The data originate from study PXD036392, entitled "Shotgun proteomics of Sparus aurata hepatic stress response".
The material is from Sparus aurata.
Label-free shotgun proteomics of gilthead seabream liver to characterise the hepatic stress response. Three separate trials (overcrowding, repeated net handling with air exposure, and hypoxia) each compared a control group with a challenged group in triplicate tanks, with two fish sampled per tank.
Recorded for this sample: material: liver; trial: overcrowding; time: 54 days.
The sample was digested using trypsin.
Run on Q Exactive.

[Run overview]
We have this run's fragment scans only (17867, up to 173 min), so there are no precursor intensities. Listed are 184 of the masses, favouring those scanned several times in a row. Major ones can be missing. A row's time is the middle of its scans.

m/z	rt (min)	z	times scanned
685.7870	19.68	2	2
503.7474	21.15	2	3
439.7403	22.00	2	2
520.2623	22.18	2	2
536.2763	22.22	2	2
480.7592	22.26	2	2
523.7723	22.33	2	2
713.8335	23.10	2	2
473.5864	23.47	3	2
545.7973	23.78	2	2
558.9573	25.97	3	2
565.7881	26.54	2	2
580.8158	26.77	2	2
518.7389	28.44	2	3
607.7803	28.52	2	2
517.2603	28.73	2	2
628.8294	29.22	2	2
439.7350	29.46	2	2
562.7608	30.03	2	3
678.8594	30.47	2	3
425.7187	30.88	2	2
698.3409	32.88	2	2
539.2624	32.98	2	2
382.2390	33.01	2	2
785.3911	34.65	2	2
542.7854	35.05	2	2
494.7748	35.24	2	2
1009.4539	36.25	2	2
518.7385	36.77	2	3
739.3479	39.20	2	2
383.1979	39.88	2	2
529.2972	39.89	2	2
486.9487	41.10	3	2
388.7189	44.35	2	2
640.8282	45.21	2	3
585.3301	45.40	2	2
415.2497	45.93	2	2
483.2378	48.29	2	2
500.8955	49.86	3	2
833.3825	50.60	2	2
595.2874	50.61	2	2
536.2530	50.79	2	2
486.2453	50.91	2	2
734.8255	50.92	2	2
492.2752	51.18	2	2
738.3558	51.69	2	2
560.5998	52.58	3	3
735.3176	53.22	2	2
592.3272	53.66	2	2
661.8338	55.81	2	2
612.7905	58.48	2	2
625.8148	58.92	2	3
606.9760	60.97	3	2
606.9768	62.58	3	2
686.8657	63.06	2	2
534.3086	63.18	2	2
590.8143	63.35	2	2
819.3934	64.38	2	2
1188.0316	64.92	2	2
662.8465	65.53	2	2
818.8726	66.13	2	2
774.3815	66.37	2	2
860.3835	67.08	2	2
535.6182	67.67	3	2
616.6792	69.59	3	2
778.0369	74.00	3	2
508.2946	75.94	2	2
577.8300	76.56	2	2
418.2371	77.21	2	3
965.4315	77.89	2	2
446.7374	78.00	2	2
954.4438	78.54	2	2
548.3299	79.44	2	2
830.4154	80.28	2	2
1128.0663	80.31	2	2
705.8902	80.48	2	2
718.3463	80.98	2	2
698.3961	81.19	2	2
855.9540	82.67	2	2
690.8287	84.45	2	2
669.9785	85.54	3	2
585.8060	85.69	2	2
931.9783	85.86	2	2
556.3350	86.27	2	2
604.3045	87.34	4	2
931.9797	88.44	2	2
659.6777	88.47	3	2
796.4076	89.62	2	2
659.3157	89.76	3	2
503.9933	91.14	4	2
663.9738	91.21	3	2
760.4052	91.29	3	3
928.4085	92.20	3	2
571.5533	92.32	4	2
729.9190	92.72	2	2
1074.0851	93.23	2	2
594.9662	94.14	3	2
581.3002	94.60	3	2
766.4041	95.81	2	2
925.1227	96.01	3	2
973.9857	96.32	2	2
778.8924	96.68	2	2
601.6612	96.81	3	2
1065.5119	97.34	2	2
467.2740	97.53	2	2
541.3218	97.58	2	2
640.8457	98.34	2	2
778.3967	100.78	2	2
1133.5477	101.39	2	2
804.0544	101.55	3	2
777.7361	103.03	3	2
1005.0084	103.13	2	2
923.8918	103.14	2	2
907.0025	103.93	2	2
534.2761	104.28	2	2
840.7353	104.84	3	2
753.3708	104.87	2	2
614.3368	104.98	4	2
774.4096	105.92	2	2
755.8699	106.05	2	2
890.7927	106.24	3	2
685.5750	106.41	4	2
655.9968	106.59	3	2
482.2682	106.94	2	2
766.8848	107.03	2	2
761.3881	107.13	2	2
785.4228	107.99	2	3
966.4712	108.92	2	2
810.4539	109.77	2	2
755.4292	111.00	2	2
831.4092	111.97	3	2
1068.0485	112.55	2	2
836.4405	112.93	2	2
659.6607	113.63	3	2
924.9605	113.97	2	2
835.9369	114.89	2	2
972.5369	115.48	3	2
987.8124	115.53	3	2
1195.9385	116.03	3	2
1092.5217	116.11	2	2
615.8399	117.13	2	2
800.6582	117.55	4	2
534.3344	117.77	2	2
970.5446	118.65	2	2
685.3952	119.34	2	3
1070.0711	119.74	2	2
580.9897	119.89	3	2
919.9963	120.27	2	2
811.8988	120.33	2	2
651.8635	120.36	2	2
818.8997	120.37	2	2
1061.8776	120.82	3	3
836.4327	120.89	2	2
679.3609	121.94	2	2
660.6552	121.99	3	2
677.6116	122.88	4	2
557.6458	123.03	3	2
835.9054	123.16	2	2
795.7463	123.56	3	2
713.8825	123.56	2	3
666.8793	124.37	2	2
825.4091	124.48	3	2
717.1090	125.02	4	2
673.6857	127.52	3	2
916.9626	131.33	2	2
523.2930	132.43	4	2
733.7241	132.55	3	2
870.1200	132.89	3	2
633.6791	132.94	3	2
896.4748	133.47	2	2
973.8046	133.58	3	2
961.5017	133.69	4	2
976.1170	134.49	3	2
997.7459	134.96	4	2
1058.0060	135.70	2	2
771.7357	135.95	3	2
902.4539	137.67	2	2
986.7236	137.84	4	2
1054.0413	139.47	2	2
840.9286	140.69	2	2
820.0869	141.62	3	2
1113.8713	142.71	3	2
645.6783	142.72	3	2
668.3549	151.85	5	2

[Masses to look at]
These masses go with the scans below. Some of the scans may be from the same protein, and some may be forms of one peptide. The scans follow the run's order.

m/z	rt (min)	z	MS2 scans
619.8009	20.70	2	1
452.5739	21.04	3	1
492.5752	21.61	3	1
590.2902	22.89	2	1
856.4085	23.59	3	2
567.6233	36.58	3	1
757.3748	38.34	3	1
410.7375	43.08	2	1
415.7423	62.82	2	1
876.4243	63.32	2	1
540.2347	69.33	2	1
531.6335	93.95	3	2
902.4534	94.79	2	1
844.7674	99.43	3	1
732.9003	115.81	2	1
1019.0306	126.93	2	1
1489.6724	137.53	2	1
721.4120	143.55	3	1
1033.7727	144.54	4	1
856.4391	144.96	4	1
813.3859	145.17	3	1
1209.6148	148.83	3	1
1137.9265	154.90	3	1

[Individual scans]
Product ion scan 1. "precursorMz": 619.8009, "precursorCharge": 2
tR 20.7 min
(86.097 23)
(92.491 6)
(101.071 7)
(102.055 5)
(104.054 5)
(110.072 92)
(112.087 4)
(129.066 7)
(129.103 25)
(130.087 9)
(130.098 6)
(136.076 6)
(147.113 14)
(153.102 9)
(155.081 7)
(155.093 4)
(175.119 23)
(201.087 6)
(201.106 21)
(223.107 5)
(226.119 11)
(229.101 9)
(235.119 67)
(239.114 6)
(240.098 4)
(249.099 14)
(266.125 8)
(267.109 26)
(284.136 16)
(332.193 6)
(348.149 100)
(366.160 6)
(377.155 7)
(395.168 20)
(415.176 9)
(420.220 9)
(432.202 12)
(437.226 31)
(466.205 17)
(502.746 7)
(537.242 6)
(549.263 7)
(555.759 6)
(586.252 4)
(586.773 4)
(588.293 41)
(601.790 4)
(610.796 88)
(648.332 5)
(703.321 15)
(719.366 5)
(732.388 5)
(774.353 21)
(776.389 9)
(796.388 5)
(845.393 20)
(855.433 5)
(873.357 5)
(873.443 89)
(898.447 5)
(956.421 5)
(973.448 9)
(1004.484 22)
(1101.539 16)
What each peak is: y1 +R (175.119); y4 +SAS (420.220); y5 +E (549.263); y6 +V (648.332); y7 +A (719.366); y8 +G (776.389); y9 +P (873.443); y9 2+ (437.226); y10 +M (1004.484); y10 2+ (502.746); y11 +P (1101.539); b2 +HP (235.119); b3 +M (366.160); y9-H2O (855.433); b3-H2O (348.149); parent-H2O 2+ (610.796); internal GA-CO (101.071); internal GA (129.066); internal PG (155.081); internal PM-CO (201.106); internal PGA (226.119); internal PM (229.101); E immonium (102.055); M immonium (104.054); H immonium (110.072); R-NH3 immonium (112.087)
Plausible peptides:
1. HPMPGAVESASR, very high, 99%

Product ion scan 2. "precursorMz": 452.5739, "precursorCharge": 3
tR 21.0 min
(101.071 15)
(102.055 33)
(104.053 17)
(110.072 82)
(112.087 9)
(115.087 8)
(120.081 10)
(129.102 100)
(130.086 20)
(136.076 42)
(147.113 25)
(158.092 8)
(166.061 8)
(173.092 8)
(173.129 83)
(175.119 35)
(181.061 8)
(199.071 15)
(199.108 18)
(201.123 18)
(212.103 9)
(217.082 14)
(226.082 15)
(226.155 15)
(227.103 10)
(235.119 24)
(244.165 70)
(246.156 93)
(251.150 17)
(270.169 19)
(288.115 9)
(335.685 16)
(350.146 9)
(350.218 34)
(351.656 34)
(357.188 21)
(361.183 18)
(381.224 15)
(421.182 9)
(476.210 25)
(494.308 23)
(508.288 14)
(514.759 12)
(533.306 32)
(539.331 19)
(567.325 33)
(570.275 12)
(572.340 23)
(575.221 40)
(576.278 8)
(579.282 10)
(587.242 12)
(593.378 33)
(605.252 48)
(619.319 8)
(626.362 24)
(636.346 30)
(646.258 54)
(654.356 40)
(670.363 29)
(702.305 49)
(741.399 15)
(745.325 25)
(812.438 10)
What each peak is: y1 +K (147.113); y2 +P (244.165); y3 +H (381.224); y4 +L (494.308); y5 +V (593.378); y9 2+ (508.288); y1-H2O (129.102); y1-NH3 (130.086); y2-H2O (226.155); b2-H2O (226.082); b5-H2O (575.221); b5-H2O 2+ (288.115); b6-H2O (646.258); b7-H2O (745.325); a1 (102.055); internal PHD (350.146); internal VLH (350.218); internal PHDA (421.182); internal PHDAVV (619.319); H immonium (110.072)
Plausible peptides:
1. ENPHDAVVLHPK, very high, 99%

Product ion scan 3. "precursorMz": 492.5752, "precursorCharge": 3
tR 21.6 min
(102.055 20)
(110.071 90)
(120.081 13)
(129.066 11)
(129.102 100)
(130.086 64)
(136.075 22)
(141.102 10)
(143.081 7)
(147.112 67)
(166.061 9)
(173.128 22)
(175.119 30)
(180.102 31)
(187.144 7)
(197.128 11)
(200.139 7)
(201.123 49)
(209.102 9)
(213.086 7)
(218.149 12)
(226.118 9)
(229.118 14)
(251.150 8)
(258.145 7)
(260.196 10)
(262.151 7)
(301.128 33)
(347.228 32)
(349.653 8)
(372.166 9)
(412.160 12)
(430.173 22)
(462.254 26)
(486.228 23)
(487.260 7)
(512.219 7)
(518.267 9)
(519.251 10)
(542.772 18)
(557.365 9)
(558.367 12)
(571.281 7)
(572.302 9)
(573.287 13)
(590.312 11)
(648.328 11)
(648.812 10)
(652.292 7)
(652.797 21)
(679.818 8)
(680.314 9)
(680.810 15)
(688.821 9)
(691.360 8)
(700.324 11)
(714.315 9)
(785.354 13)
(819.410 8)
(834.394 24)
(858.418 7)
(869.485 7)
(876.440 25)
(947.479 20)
What each peak is: y1 +K (147.112); y2 +I (260.196); y3 +S (347.228); y4 +N[+0.9840] (462.254); y5 +Q (590.312); y6 +T (691.360); y9 +GGA (876.440); y10 +A (947.479); y11 2+ +H (542.772); y13 2+ +EY (688.821); b2 +VE (229.118); b7 (714.315); b8 +A (785.354); y1-H2O (129.102); y1-NH3 (130.086); y5-H2O (572.302); y5-NH3 (573.287); y13-H2O 2+ (679.818); y13-NH3 2+ (680.314); a2 (201.123); internal AG (129.066); internal HA (209.102); internal YH (301.128); internal YHA (372.166); internal EYH-H2O (412.160); internal EYH (430.173); E immonium (102.055); H immonium (110.071); Y immonium (136.075); y13-NH3 2+ isotope (680.810)
Plausible peptides:
1. VEYHAGGATQN[+0.9840]SIK, very high, 99%

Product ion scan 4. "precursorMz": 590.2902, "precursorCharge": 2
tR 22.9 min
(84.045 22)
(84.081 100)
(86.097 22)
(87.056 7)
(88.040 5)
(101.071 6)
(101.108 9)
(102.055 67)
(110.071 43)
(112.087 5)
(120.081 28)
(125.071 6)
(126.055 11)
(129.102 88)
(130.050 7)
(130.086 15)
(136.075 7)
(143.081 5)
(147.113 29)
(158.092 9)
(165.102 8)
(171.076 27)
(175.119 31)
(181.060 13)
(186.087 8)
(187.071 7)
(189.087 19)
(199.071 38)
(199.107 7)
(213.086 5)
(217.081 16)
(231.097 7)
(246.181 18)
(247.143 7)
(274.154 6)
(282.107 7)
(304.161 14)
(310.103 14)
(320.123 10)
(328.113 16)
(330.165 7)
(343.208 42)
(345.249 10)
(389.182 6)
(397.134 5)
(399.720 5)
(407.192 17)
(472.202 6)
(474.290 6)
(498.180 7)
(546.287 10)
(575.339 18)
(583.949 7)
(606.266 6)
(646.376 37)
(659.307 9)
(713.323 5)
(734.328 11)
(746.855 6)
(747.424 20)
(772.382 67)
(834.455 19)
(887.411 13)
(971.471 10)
What each peak is: y1 +K (147.113); y2 +V (246.181); y3 +V (345.249); y4 +E (474.290); y5 +T (575.339); y6 +A (646.376); y7 +T (747.424); y8 +S (834.455); b2 +ES (217.081); y1-H2O (129.102); y1-NH3 (130.086); b2-H2O (199.071); b3-H2O (328.113); a1 (102.055); a2 (189.087); internal TEV (330.165); E-H2O immonium (84.045); K-NH3 immonium (84.081); K immonium (101.108)
Plausible peptides:
1. ESESTATEVVK, very high, 99%
Probable co-eluting peptide: KYDPELEER (2+), giving y1 (175.119); y2 (304.161); b3 (407.192); y4 (546.287); y6 (772.382); y7 (887.411)

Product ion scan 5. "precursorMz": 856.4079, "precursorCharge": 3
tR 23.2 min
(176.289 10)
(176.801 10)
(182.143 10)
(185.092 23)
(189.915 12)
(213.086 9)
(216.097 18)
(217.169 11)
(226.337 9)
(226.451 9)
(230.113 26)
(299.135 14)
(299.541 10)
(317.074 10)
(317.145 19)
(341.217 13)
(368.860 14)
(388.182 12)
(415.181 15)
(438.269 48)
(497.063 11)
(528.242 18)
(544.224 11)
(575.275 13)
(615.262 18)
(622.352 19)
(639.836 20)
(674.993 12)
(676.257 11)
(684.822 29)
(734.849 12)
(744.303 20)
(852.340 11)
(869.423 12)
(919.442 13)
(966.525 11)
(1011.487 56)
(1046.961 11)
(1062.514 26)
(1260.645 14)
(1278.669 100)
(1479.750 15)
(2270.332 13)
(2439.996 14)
What each peak is: y3 +PPK (341.217); y4 +P (438.269); y6 +PS (622.352); y9 +SEK (966.525); y12 +PSQ (1278.669); y12 2+ (639.836); y17 2+ (919.442); y19 2+ +PS (1011.487); b3 +SAA (230.113); b4 +S (317.145); y12-H2O (1260.645); b4-H2O (299.135); b6-H2O (528.242); internal PS (185.092); internal SQ (216.097); internal ASQT (388.182); internal PSTE (415.181); internal PSTEE (544.224); internal PSTEEA (615.262)
Plausible peptides:
1. SAASQTPSTEEAEPSQSEKPSPPPK, high, 90%

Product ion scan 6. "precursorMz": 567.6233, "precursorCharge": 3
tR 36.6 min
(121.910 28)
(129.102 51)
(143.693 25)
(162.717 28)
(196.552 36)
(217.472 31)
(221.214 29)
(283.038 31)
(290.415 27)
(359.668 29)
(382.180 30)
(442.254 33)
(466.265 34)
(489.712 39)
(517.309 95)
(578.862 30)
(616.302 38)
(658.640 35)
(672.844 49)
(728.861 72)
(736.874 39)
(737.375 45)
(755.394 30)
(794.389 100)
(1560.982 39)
What each peak is: y4 (517.309); y10 2+ (616.302); y11 2+ +L (672.844); y12 2+ +Q (736.874); y13 2+ +D (794.389); b6 (755.394); y12 2+ isotope (737.375)
Plausible peptides:
1. IDQLERENADLQTR, high, 90%

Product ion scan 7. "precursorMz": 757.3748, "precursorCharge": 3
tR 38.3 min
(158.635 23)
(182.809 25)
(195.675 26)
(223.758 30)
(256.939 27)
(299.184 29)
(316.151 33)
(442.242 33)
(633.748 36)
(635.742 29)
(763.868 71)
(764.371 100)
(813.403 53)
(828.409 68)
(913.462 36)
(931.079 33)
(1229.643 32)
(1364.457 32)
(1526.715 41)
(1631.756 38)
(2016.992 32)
What each peak is: y8 (828.409); y14 2+ (763.868); y15 2+ +V (813.403); y17 2+ +TV (913.462); b3 +VDT (316.151); y14 2+ isotope (764.371)
Plausible peptides:
1. VDTETVVPEQSEKPESPAAEK, high, 90%

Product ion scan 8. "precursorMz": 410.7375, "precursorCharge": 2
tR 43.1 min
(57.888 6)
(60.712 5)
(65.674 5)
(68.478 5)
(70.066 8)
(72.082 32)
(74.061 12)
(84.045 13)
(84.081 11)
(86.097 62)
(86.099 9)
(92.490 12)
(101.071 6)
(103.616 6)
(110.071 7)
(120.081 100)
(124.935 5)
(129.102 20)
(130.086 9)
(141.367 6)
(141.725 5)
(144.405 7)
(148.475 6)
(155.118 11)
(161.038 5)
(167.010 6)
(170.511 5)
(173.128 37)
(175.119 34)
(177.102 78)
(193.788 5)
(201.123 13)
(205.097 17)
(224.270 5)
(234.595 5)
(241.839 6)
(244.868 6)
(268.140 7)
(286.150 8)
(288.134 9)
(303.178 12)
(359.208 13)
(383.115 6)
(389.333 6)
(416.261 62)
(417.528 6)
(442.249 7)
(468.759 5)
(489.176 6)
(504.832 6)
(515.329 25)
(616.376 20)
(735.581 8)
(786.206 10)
What each peak is: y1 +R (175.119); y2 +Q (303.178); y3 +I (416.261); y4 +V (515.329); y5 +T (616.376); b2 +GF (205.097); y2-NH3 (286.150); b3-H2O (288.134); a2 (177.102); internal TV-CO (173.128); internal TV (201.123); V immonium (72.082); T immonium (74.061); Q-NH3 immonium (84.045); L/I immonium (86.097); Q immonium (101.071); F immonium (120.081)
Plausible peptides:
1. GFTVIQR, very high, 99%

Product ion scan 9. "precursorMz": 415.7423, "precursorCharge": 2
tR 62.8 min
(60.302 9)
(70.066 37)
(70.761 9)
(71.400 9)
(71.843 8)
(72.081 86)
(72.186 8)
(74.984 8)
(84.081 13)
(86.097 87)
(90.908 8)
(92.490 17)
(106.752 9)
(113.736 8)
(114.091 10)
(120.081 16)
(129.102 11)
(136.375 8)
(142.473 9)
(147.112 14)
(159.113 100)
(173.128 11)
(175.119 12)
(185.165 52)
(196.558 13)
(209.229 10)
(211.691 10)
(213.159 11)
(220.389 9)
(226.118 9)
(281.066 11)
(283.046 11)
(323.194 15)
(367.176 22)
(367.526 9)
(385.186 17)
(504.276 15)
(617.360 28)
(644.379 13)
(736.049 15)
What each peak is: none
Plausible peptides: no reliable match

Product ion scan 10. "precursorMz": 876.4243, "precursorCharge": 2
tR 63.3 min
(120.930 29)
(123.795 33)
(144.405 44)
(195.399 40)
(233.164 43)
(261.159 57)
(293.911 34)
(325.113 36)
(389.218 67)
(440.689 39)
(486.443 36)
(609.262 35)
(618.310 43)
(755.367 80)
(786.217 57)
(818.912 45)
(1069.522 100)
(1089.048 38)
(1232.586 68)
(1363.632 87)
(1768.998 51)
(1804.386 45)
What each peak is: y5 (618.310); y6 +H (755.367); y9 +SQV (1069.522); y10 +Y (1232.586); y11 +M (1363.632); b2 +FL (261.159); b3 +Q (389.218); a2 (233.164)
Plausible peptides:
1. FLQMYSQVHQDVEK, high, 90%

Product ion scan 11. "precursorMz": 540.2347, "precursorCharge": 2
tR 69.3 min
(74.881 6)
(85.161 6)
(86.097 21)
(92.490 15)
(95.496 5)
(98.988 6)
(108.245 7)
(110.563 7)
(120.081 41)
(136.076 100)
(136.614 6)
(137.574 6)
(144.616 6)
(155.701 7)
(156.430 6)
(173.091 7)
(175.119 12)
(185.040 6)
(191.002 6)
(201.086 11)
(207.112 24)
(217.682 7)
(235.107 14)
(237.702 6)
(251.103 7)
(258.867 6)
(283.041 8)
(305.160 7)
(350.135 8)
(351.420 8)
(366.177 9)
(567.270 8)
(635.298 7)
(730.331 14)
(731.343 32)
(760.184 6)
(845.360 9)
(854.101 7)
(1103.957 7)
What each peak is: y1 +R (175.119); y4 +NMF (567.270); y5 +Y (730.331); y6 +D (845.360); b2 +YA (235.107); b3 +D (350.135); y2-NH3 (305.160); a2 (207.112); F immonium (120.081); Y immonium (136.076)
Plausible peptides:
1. YADYNMFR, very high, 99%

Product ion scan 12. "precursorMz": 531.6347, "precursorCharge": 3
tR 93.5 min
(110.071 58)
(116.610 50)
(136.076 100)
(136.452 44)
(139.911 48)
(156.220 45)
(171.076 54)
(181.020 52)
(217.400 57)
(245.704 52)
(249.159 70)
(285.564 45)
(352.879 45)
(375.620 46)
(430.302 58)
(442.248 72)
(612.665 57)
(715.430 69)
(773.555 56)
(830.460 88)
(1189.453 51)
What each peak is: y4 (430.302); y7 +DGL (715.430); y8 +D (830.460); Y immonium (136.076)
Plausible peptides:
1. KGSTIYIDDGLIGLK, low, 60%
2. none of these, low, 40%

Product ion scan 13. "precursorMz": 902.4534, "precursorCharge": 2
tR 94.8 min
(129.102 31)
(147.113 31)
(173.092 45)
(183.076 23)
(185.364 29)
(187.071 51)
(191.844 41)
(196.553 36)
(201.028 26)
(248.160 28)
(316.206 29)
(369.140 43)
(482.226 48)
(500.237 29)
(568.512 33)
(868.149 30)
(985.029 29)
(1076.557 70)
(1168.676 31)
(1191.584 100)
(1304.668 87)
What each peak is: y1 +K (147.113); y2 +T (248.160); y11 (1076.557); y12 +D (1191.584); y13 +L (1304.668); b5 (500.237); y1-H2O (129.102); b2-H2O (183.076); b4-H2O (369.140); b5-H2O (482.226); a2 (173.092); internal EG (187.071)
Plausible peptides:
1. EAEGLLDSAAQETAAVTK, high, 90%

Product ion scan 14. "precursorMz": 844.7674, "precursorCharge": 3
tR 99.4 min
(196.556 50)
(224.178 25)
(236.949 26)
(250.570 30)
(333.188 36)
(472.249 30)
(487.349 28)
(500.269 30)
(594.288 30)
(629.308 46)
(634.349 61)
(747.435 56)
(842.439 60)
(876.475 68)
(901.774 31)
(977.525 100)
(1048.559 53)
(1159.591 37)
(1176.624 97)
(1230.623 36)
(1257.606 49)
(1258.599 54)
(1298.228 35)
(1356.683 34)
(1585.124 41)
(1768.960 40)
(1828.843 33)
What each peak is: y3 +GTR (333.188); y6 +TSL (634.349); y7 +L (747.435); y8 +E (876.475); y9 +T (977.525); y10 +A (1048.559); y11 +Q (1176.624); b4 (472.249); b7 +QLE (842.439); b11 (1257.606); b11 2+ (629.308); b12 +V (1356.683); y11-NH3 (1159.591); b11 isotope (1258.599)
Plausible peptides:
1. SRIDQLETENAVQATELTSLGTR, high, 90%

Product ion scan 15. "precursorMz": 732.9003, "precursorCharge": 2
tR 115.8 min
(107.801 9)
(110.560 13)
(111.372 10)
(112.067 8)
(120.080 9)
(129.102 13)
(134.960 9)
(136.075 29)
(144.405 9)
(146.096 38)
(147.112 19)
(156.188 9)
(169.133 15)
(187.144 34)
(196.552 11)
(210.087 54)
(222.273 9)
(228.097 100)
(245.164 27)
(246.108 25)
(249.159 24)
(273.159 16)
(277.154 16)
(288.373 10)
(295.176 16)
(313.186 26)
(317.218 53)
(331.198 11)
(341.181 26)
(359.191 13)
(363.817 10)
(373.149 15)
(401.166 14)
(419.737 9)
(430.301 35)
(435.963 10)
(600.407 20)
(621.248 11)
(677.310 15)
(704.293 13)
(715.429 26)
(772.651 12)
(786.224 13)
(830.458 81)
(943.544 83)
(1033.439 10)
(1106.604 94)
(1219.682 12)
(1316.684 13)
What each peak is: y1 +K (147.112); y3 +GL (317.218); y4 +I (430.301); y6 +GL (600.407); y7 +D (715.429); y8 +D (830.458); y9 +I (943.544); y10 +Y (1106.604); y11 +I (1219.682); b3 +GST (246.108); b4 +I (359.191); y1-H2O (129.102); b3-H2O (228.097); b4-H2O (341.181); a4 (331.198); internal IY-CO (249.159); internal IY (277.154); internal IDDG (401.166); Y immonium (136.075)
Plausible peptides:
1. GSTIYIDDGLIGLK, very high, 99%

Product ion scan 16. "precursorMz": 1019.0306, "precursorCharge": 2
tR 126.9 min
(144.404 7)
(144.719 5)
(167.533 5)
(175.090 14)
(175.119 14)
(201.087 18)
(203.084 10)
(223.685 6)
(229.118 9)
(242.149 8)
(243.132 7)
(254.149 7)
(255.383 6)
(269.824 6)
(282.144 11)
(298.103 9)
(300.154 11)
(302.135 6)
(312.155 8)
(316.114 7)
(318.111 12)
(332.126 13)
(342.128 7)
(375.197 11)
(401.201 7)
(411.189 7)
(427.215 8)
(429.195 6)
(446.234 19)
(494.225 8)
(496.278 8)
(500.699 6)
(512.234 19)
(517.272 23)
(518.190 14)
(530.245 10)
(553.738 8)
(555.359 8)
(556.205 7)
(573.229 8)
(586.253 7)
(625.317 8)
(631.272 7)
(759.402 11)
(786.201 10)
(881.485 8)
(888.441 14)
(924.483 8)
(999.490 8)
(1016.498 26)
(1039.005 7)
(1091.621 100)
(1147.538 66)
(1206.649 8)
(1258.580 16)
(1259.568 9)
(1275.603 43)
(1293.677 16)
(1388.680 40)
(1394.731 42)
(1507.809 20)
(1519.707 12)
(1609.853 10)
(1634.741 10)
What each peak is: y5 (555.359); y7 +YY (881.485); y9 +PL (1091.621); y10 +D (1206.649); y11 +S (1293.677); y12 +T (1394.731); y13 +I (1507.809); b2 +EA (201.087); b3 +V (300.154); b4 +E (429.195); b5 +T (530.245); b3-H2O (282.144); b4-H2O (411.189); b5-H2O (512.234); b6-H2O (625.317); a4 (401.201)
Plausible peptides:
1. EAVETITSDPLYYRPVAI, very high, 99%

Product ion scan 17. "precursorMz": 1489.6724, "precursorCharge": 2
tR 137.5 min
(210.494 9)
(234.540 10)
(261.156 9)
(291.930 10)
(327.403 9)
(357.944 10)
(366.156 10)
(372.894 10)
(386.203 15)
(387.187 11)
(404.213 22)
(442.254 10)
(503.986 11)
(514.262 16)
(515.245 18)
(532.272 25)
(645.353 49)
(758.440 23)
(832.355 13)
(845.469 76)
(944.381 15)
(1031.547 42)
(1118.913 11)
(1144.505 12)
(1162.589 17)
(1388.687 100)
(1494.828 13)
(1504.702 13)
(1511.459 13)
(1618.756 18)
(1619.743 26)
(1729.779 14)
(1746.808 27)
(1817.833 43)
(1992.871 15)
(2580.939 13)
What each peak is: y3 +QEK (404.213); y4 +Q (532.272); y5 +L (645.353); y6 +L (758.440); y7 +S (845.469); y8 +W (1031.547); y9 +M (1162.589); y11 +PE (1388.687); y13 +DD (1618.756); y14 +Q (1746.808); y15 +A (1817.833); b9 (832.355); y3-H2O (386.203); y3-NH3 (387.187); y4-H2O (514.262); y4-NH3 (515.245); y14-NH3 (1729.779); b10-NH3 (944.381)
Plausible peptides:
1. SSAGGWTGQESLAQDDPEMWSLLQQEK, high, 90%

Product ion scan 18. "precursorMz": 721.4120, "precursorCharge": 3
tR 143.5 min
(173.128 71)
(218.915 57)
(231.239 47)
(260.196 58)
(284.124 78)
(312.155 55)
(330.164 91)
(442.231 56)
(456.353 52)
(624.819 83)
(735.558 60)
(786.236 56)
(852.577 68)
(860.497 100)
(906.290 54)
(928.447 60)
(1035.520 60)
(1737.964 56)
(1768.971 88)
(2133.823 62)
What each peak is: y2 +LK (260.196); y16 2+ (860.497); b3 +LSE (330.164); b3-H2O (312.155); a2 (173.128); internal PAD (284.124)
Plausible peptides:
1. LSELPADVFSHAPLVNLVLK, low, 60%
2. none of these, low, 40%

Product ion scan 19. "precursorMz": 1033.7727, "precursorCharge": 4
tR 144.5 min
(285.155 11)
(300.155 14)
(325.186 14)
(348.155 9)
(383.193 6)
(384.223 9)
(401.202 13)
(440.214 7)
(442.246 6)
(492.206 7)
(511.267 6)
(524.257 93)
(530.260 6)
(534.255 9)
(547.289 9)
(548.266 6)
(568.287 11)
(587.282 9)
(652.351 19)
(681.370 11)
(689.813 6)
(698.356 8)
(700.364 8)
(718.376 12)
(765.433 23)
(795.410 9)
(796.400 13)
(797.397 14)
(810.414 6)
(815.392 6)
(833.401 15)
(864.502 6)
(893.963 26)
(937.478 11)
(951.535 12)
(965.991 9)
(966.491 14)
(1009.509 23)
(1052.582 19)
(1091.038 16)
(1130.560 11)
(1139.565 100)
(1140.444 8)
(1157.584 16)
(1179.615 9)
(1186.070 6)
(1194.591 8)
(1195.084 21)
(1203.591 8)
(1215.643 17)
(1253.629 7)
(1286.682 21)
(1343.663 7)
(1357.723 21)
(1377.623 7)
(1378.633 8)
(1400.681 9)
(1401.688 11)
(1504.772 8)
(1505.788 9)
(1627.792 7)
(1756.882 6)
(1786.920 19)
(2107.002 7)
What each peak is: y4 (524.257); y5 +K (652.351); y6 +L (765.433); y7 +V (864.502); y8 +S (951.535); y9 +T (1052.582); y10 +Y (1215.643); y11 +A (1286.682); y12 +A (1357.723); y16 (1786.920); y16 2+ (893.963); y17 2+ +S (937.478); y18 2+ +G (965.991); y19 2+ +S (1009.509); y20 2+ +Y (1091.038); y21 2+ +P (1139.565); y22 2+ +Q (1203.591); b3 +ALD (300.155); b4 +T (401.202); b5 +F (548.266); b7 +GL (718.376); b8 +D (833.401); b11 +PNL (1157.584); b12 +W (1343.663); b13 +G (1400.681); y21-H2O 2+ (1130.560); y22-H2O 2+ (1194.591); y22-NH3 2+ (1195.084); b4-H2O (383.193); b5-H2O (530.260); b6-H2O (587.282); b7-H2O (700.364); b8-H2O (815.392); internal GIN (285.155); internal PNL (325.186); internal PYS (348.155); internal GINV (384.223); internal LDPN (440.214); internal PYSGS (492.206); internal PNLW (511.267); internal PNLWG (568.287); internal PNLWGI (681.370); y18 2+ isotope (966.491); b13 isotope (1401.688)
Plausible peptides:
1. ALDTFGLDPNLWGINVQPYSGSPANFAAYTSVLKPHDR, very high, 99%

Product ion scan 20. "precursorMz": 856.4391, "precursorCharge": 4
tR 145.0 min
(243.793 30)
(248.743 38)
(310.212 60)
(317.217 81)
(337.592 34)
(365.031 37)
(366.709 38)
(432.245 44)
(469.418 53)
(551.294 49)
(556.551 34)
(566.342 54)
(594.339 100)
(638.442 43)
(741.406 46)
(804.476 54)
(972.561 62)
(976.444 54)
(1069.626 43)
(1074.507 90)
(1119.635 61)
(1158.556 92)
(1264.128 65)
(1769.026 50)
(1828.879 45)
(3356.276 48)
What each peak is: y3 +IGK (317.217); y4 +D (432.245); y17 2+ (976.444); y19 2+ +PV (1074.507); y21 2+ +PA (1158.556); internal PVL (310.212); internal PAPVW (551.294); internal PVLFH (594.339)
Plausible peptides:
1. GVFPVLFHPLPAPVWADDVDNRVNFGMDIGK, low, 60%
2. none of these, low, 40%

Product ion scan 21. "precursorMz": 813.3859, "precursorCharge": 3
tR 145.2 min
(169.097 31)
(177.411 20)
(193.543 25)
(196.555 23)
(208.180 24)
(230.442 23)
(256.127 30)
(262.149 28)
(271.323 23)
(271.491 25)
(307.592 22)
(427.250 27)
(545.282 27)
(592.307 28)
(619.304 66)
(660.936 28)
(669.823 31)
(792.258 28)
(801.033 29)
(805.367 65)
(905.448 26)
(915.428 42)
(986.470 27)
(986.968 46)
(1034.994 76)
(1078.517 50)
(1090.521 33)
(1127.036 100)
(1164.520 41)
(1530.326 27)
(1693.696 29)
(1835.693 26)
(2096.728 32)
What each peak is: none
Plausible peptides: unidentified

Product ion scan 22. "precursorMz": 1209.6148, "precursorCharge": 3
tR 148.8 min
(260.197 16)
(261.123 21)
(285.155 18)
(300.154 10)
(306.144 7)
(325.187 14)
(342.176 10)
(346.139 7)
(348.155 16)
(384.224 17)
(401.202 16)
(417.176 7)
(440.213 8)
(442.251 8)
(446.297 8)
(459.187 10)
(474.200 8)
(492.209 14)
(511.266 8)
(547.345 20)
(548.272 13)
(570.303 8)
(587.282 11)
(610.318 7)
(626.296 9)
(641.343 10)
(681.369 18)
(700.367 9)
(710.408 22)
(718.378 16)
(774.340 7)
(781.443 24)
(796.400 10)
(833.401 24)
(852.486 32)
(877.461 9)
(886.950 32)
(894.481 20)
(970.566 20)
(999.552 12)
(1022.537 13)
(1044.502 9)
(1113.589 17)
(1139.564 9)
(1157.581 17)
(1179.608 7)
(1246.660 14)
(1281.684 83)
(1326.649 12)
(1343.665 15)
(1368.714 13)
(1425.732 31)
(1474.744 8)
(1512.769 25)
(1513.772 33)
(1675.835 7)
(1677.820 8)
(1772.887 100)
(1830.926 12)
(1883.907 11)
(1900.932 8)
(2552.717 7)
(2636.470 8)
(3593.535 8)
Against scan 19, this peptide measures about 505.24 Da lighter. Shared peaks include scan 19's b3, b4, b5, b7, b8, b11 and b12. Moved by the same mass: scan 19's y6 to 260.197 (y2 here), y8 to 446.297 (y4 here), y9 to 547.345 (y5 here), y10 to 710.408 (y6 here), y11 to 781.443 (y7 here).
What each peak is: y2 +LK (260.197); y4 +SV (446.297); y5 +T (547.345); y6 +Y (710.408); y7 +A (781.443); y8 +A (852.486); y9 +F (999.552); y10 +N (1113.589); y12 +PA (1281.684); y12 2+ (641.343); y13 +S (1368.714); y14 +G (1425.732); y15 +S (1512.769); y16 +Y (1675.835); y17 +P (1772.887); y17 2+ (886.950); y18 +Q (1900.932); b3 +ALD (300.154); b4 +T (401.202); b5 +F (548.272); b7 +GL (718.378); b8 +D (833.401); b10 +PN (1044.502); b11 +L (1157.581); b12 +W (1343.665); b14 +GI (1513.772); y18-NH3 (1883.907); b6-H2O (587.282); b7-H2O (700.367); b11-H2O (1139.564); b12-NH3 (1326.649); internal PY (261.123); internal GIN (285.155); internal TFG (306.144); internal PNL (325.187); internal NVQ (342.176); internal PYS (348.155); internal GINV (384.224); internal LDPN (440.213); internal PYSGS (492.209); internal PNLW (511.266); internal PNLWGI (681.369)
Plausible peptides:
1. ALDTFGLDPNLWGINVQPYSGSPANFAAYTSVLK, very high, 99%

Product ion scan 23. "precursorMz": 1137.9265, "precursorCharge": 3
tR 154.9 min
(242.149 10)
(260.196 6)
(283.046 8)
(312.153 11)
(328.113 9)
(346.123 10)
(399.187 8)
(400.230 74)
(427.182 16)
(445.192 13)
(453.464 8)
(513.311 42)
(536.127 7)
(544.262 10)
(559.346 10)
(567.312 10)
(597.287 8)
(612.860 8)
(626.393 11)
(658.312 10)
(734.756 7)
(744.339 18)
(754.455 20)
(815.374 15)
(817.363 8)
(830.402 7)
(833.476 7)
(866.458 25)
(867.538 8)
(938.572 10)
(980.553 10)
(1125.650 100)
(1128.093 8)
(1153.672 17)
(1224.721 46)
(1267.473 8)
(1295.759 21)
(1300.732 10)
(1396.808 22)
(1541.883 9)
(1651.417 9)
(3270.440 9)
What each peak is: y2 +IK (260.196); y5 +VEA (559.346); y10 (1125.650); y11 +V (1224.721); y11 2+ (612.860); y12 +A (1295.759); y13 +T (1396.808); b3 +ESE (346.123); b4 +V (445.192); b5 +V (544.262); b7 +AE (744.339); b8 +A (815.374); b3-H2O (328.113); b4-H2O (427.182); b6-H2O (597.287); internal PLVQE (567.312)
Plausible peptides:
1. ESEVVAEATEGAVETIVETATAVPLVQEVEAIK, high, 90%

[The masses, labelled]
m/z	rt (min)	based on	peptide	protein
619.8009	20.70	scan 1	HPMPGAVESASR	CAD
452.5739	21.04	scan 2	ENPHDAVVLHPK	HMBS
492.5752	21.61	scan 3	VEYHAGGATQN[+0.9840]SIK	ADK
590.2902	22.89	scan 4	ESESTATEVVK	ATAD3A
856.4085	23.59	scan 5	SAASQTPSTEEAEPSQSEKPSPPPK	ATAD3A
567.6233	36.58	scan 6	IDQLERENADLQTR	C1q domain-containing protein (A0A671X089)
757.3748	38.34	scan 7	VDTETVVPEQSEKPESPAAEK	ATAD3A
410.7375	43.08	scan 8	GFTVIQR	FGG
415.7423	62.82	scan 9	unassigned	-
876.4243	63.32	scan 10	FLQMYSQVHQDVEK	B box-type domain-containing protein (A0A671UPJ7)
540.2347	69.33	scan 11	YADYNMFR	FGG
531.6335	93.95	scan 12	KGSTIYIDDGLIGLK (uncertain)	PKLR, if the peptide is right
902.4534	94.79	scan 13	EAEGLLDSAAQETAAVTK	ATAD3A
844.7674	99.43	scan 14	SRIDQLETENAVQATELTSLGTR	C1q domain-containing protein (A0A671X089)
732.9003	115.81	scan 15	GSTIYIDDGLIGLK	PKLR
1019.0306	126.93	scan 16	EAVETITSDPLYYRPVAI	PKLR
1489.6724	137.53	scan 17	SSAGGWTGQESLAQDDPEMWSLLQQEK	SHMT2
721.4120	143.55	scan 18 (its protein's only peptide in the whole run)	LSELPADVFSHAPLVNLVLK (uncertain)	LRRCT domain-containing protein (A0A671WBN0), if the peptide is right (rests on one peptide)
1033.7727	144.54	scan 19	ALDTFGLDPNLWGINVQPYSGSPANFAAYTSVLKPHDR	SHMT2
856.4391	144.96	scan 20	GVFPVLFHPLPAPVWADDVDNRVNFGMDIGK (uncertain)	PKLR, if the peptide is right
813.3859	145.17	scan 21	unassigned	-
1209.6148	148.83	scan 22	ALDTFGLDPNLWGINVQPYSGSPANFAAYTSVLK	SHMT2
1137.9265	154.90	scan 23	ESEVVAEATEGAVETIVETATAVPLVQEVEAIK	ATAD3A

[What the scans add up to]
- Scans 4, 5, 7, 13 and 23: 5 peptides of ATPase family AAA domain containing 3A (ATAD3A, A0A671VQ31). These scans cover residues 648-680, 709-726, 898-908 and 1062-1107 of its 1112 residues.
- Scans 6 and 14: 2 peptides of C1q domain-containing protein (A0A671X089). These scans cover residues 131-144 and 150-172 of its 395 residues.
- Scans 8 and 11: 2 peptides of Fibrinogen gamma chain (FGG, A0A671YIN0). These scans cover residues 212-218 and 281-288 of its 433 residues.
- Scans 15 and 16: 2 peptides of Pyruvate kinase (PKLR, A0A671X2R5). These scans cover residues 145-162 and 220-233 of its 581 residues. Scans 12 and 20 may belong here too.
- Scans 17, 19 and 22: 3 peptides of Serine hydroxymethyltransferase (SHMT2, A0A671VP96). These scans cover residues 85-111 and 170-207 of its 550 residues.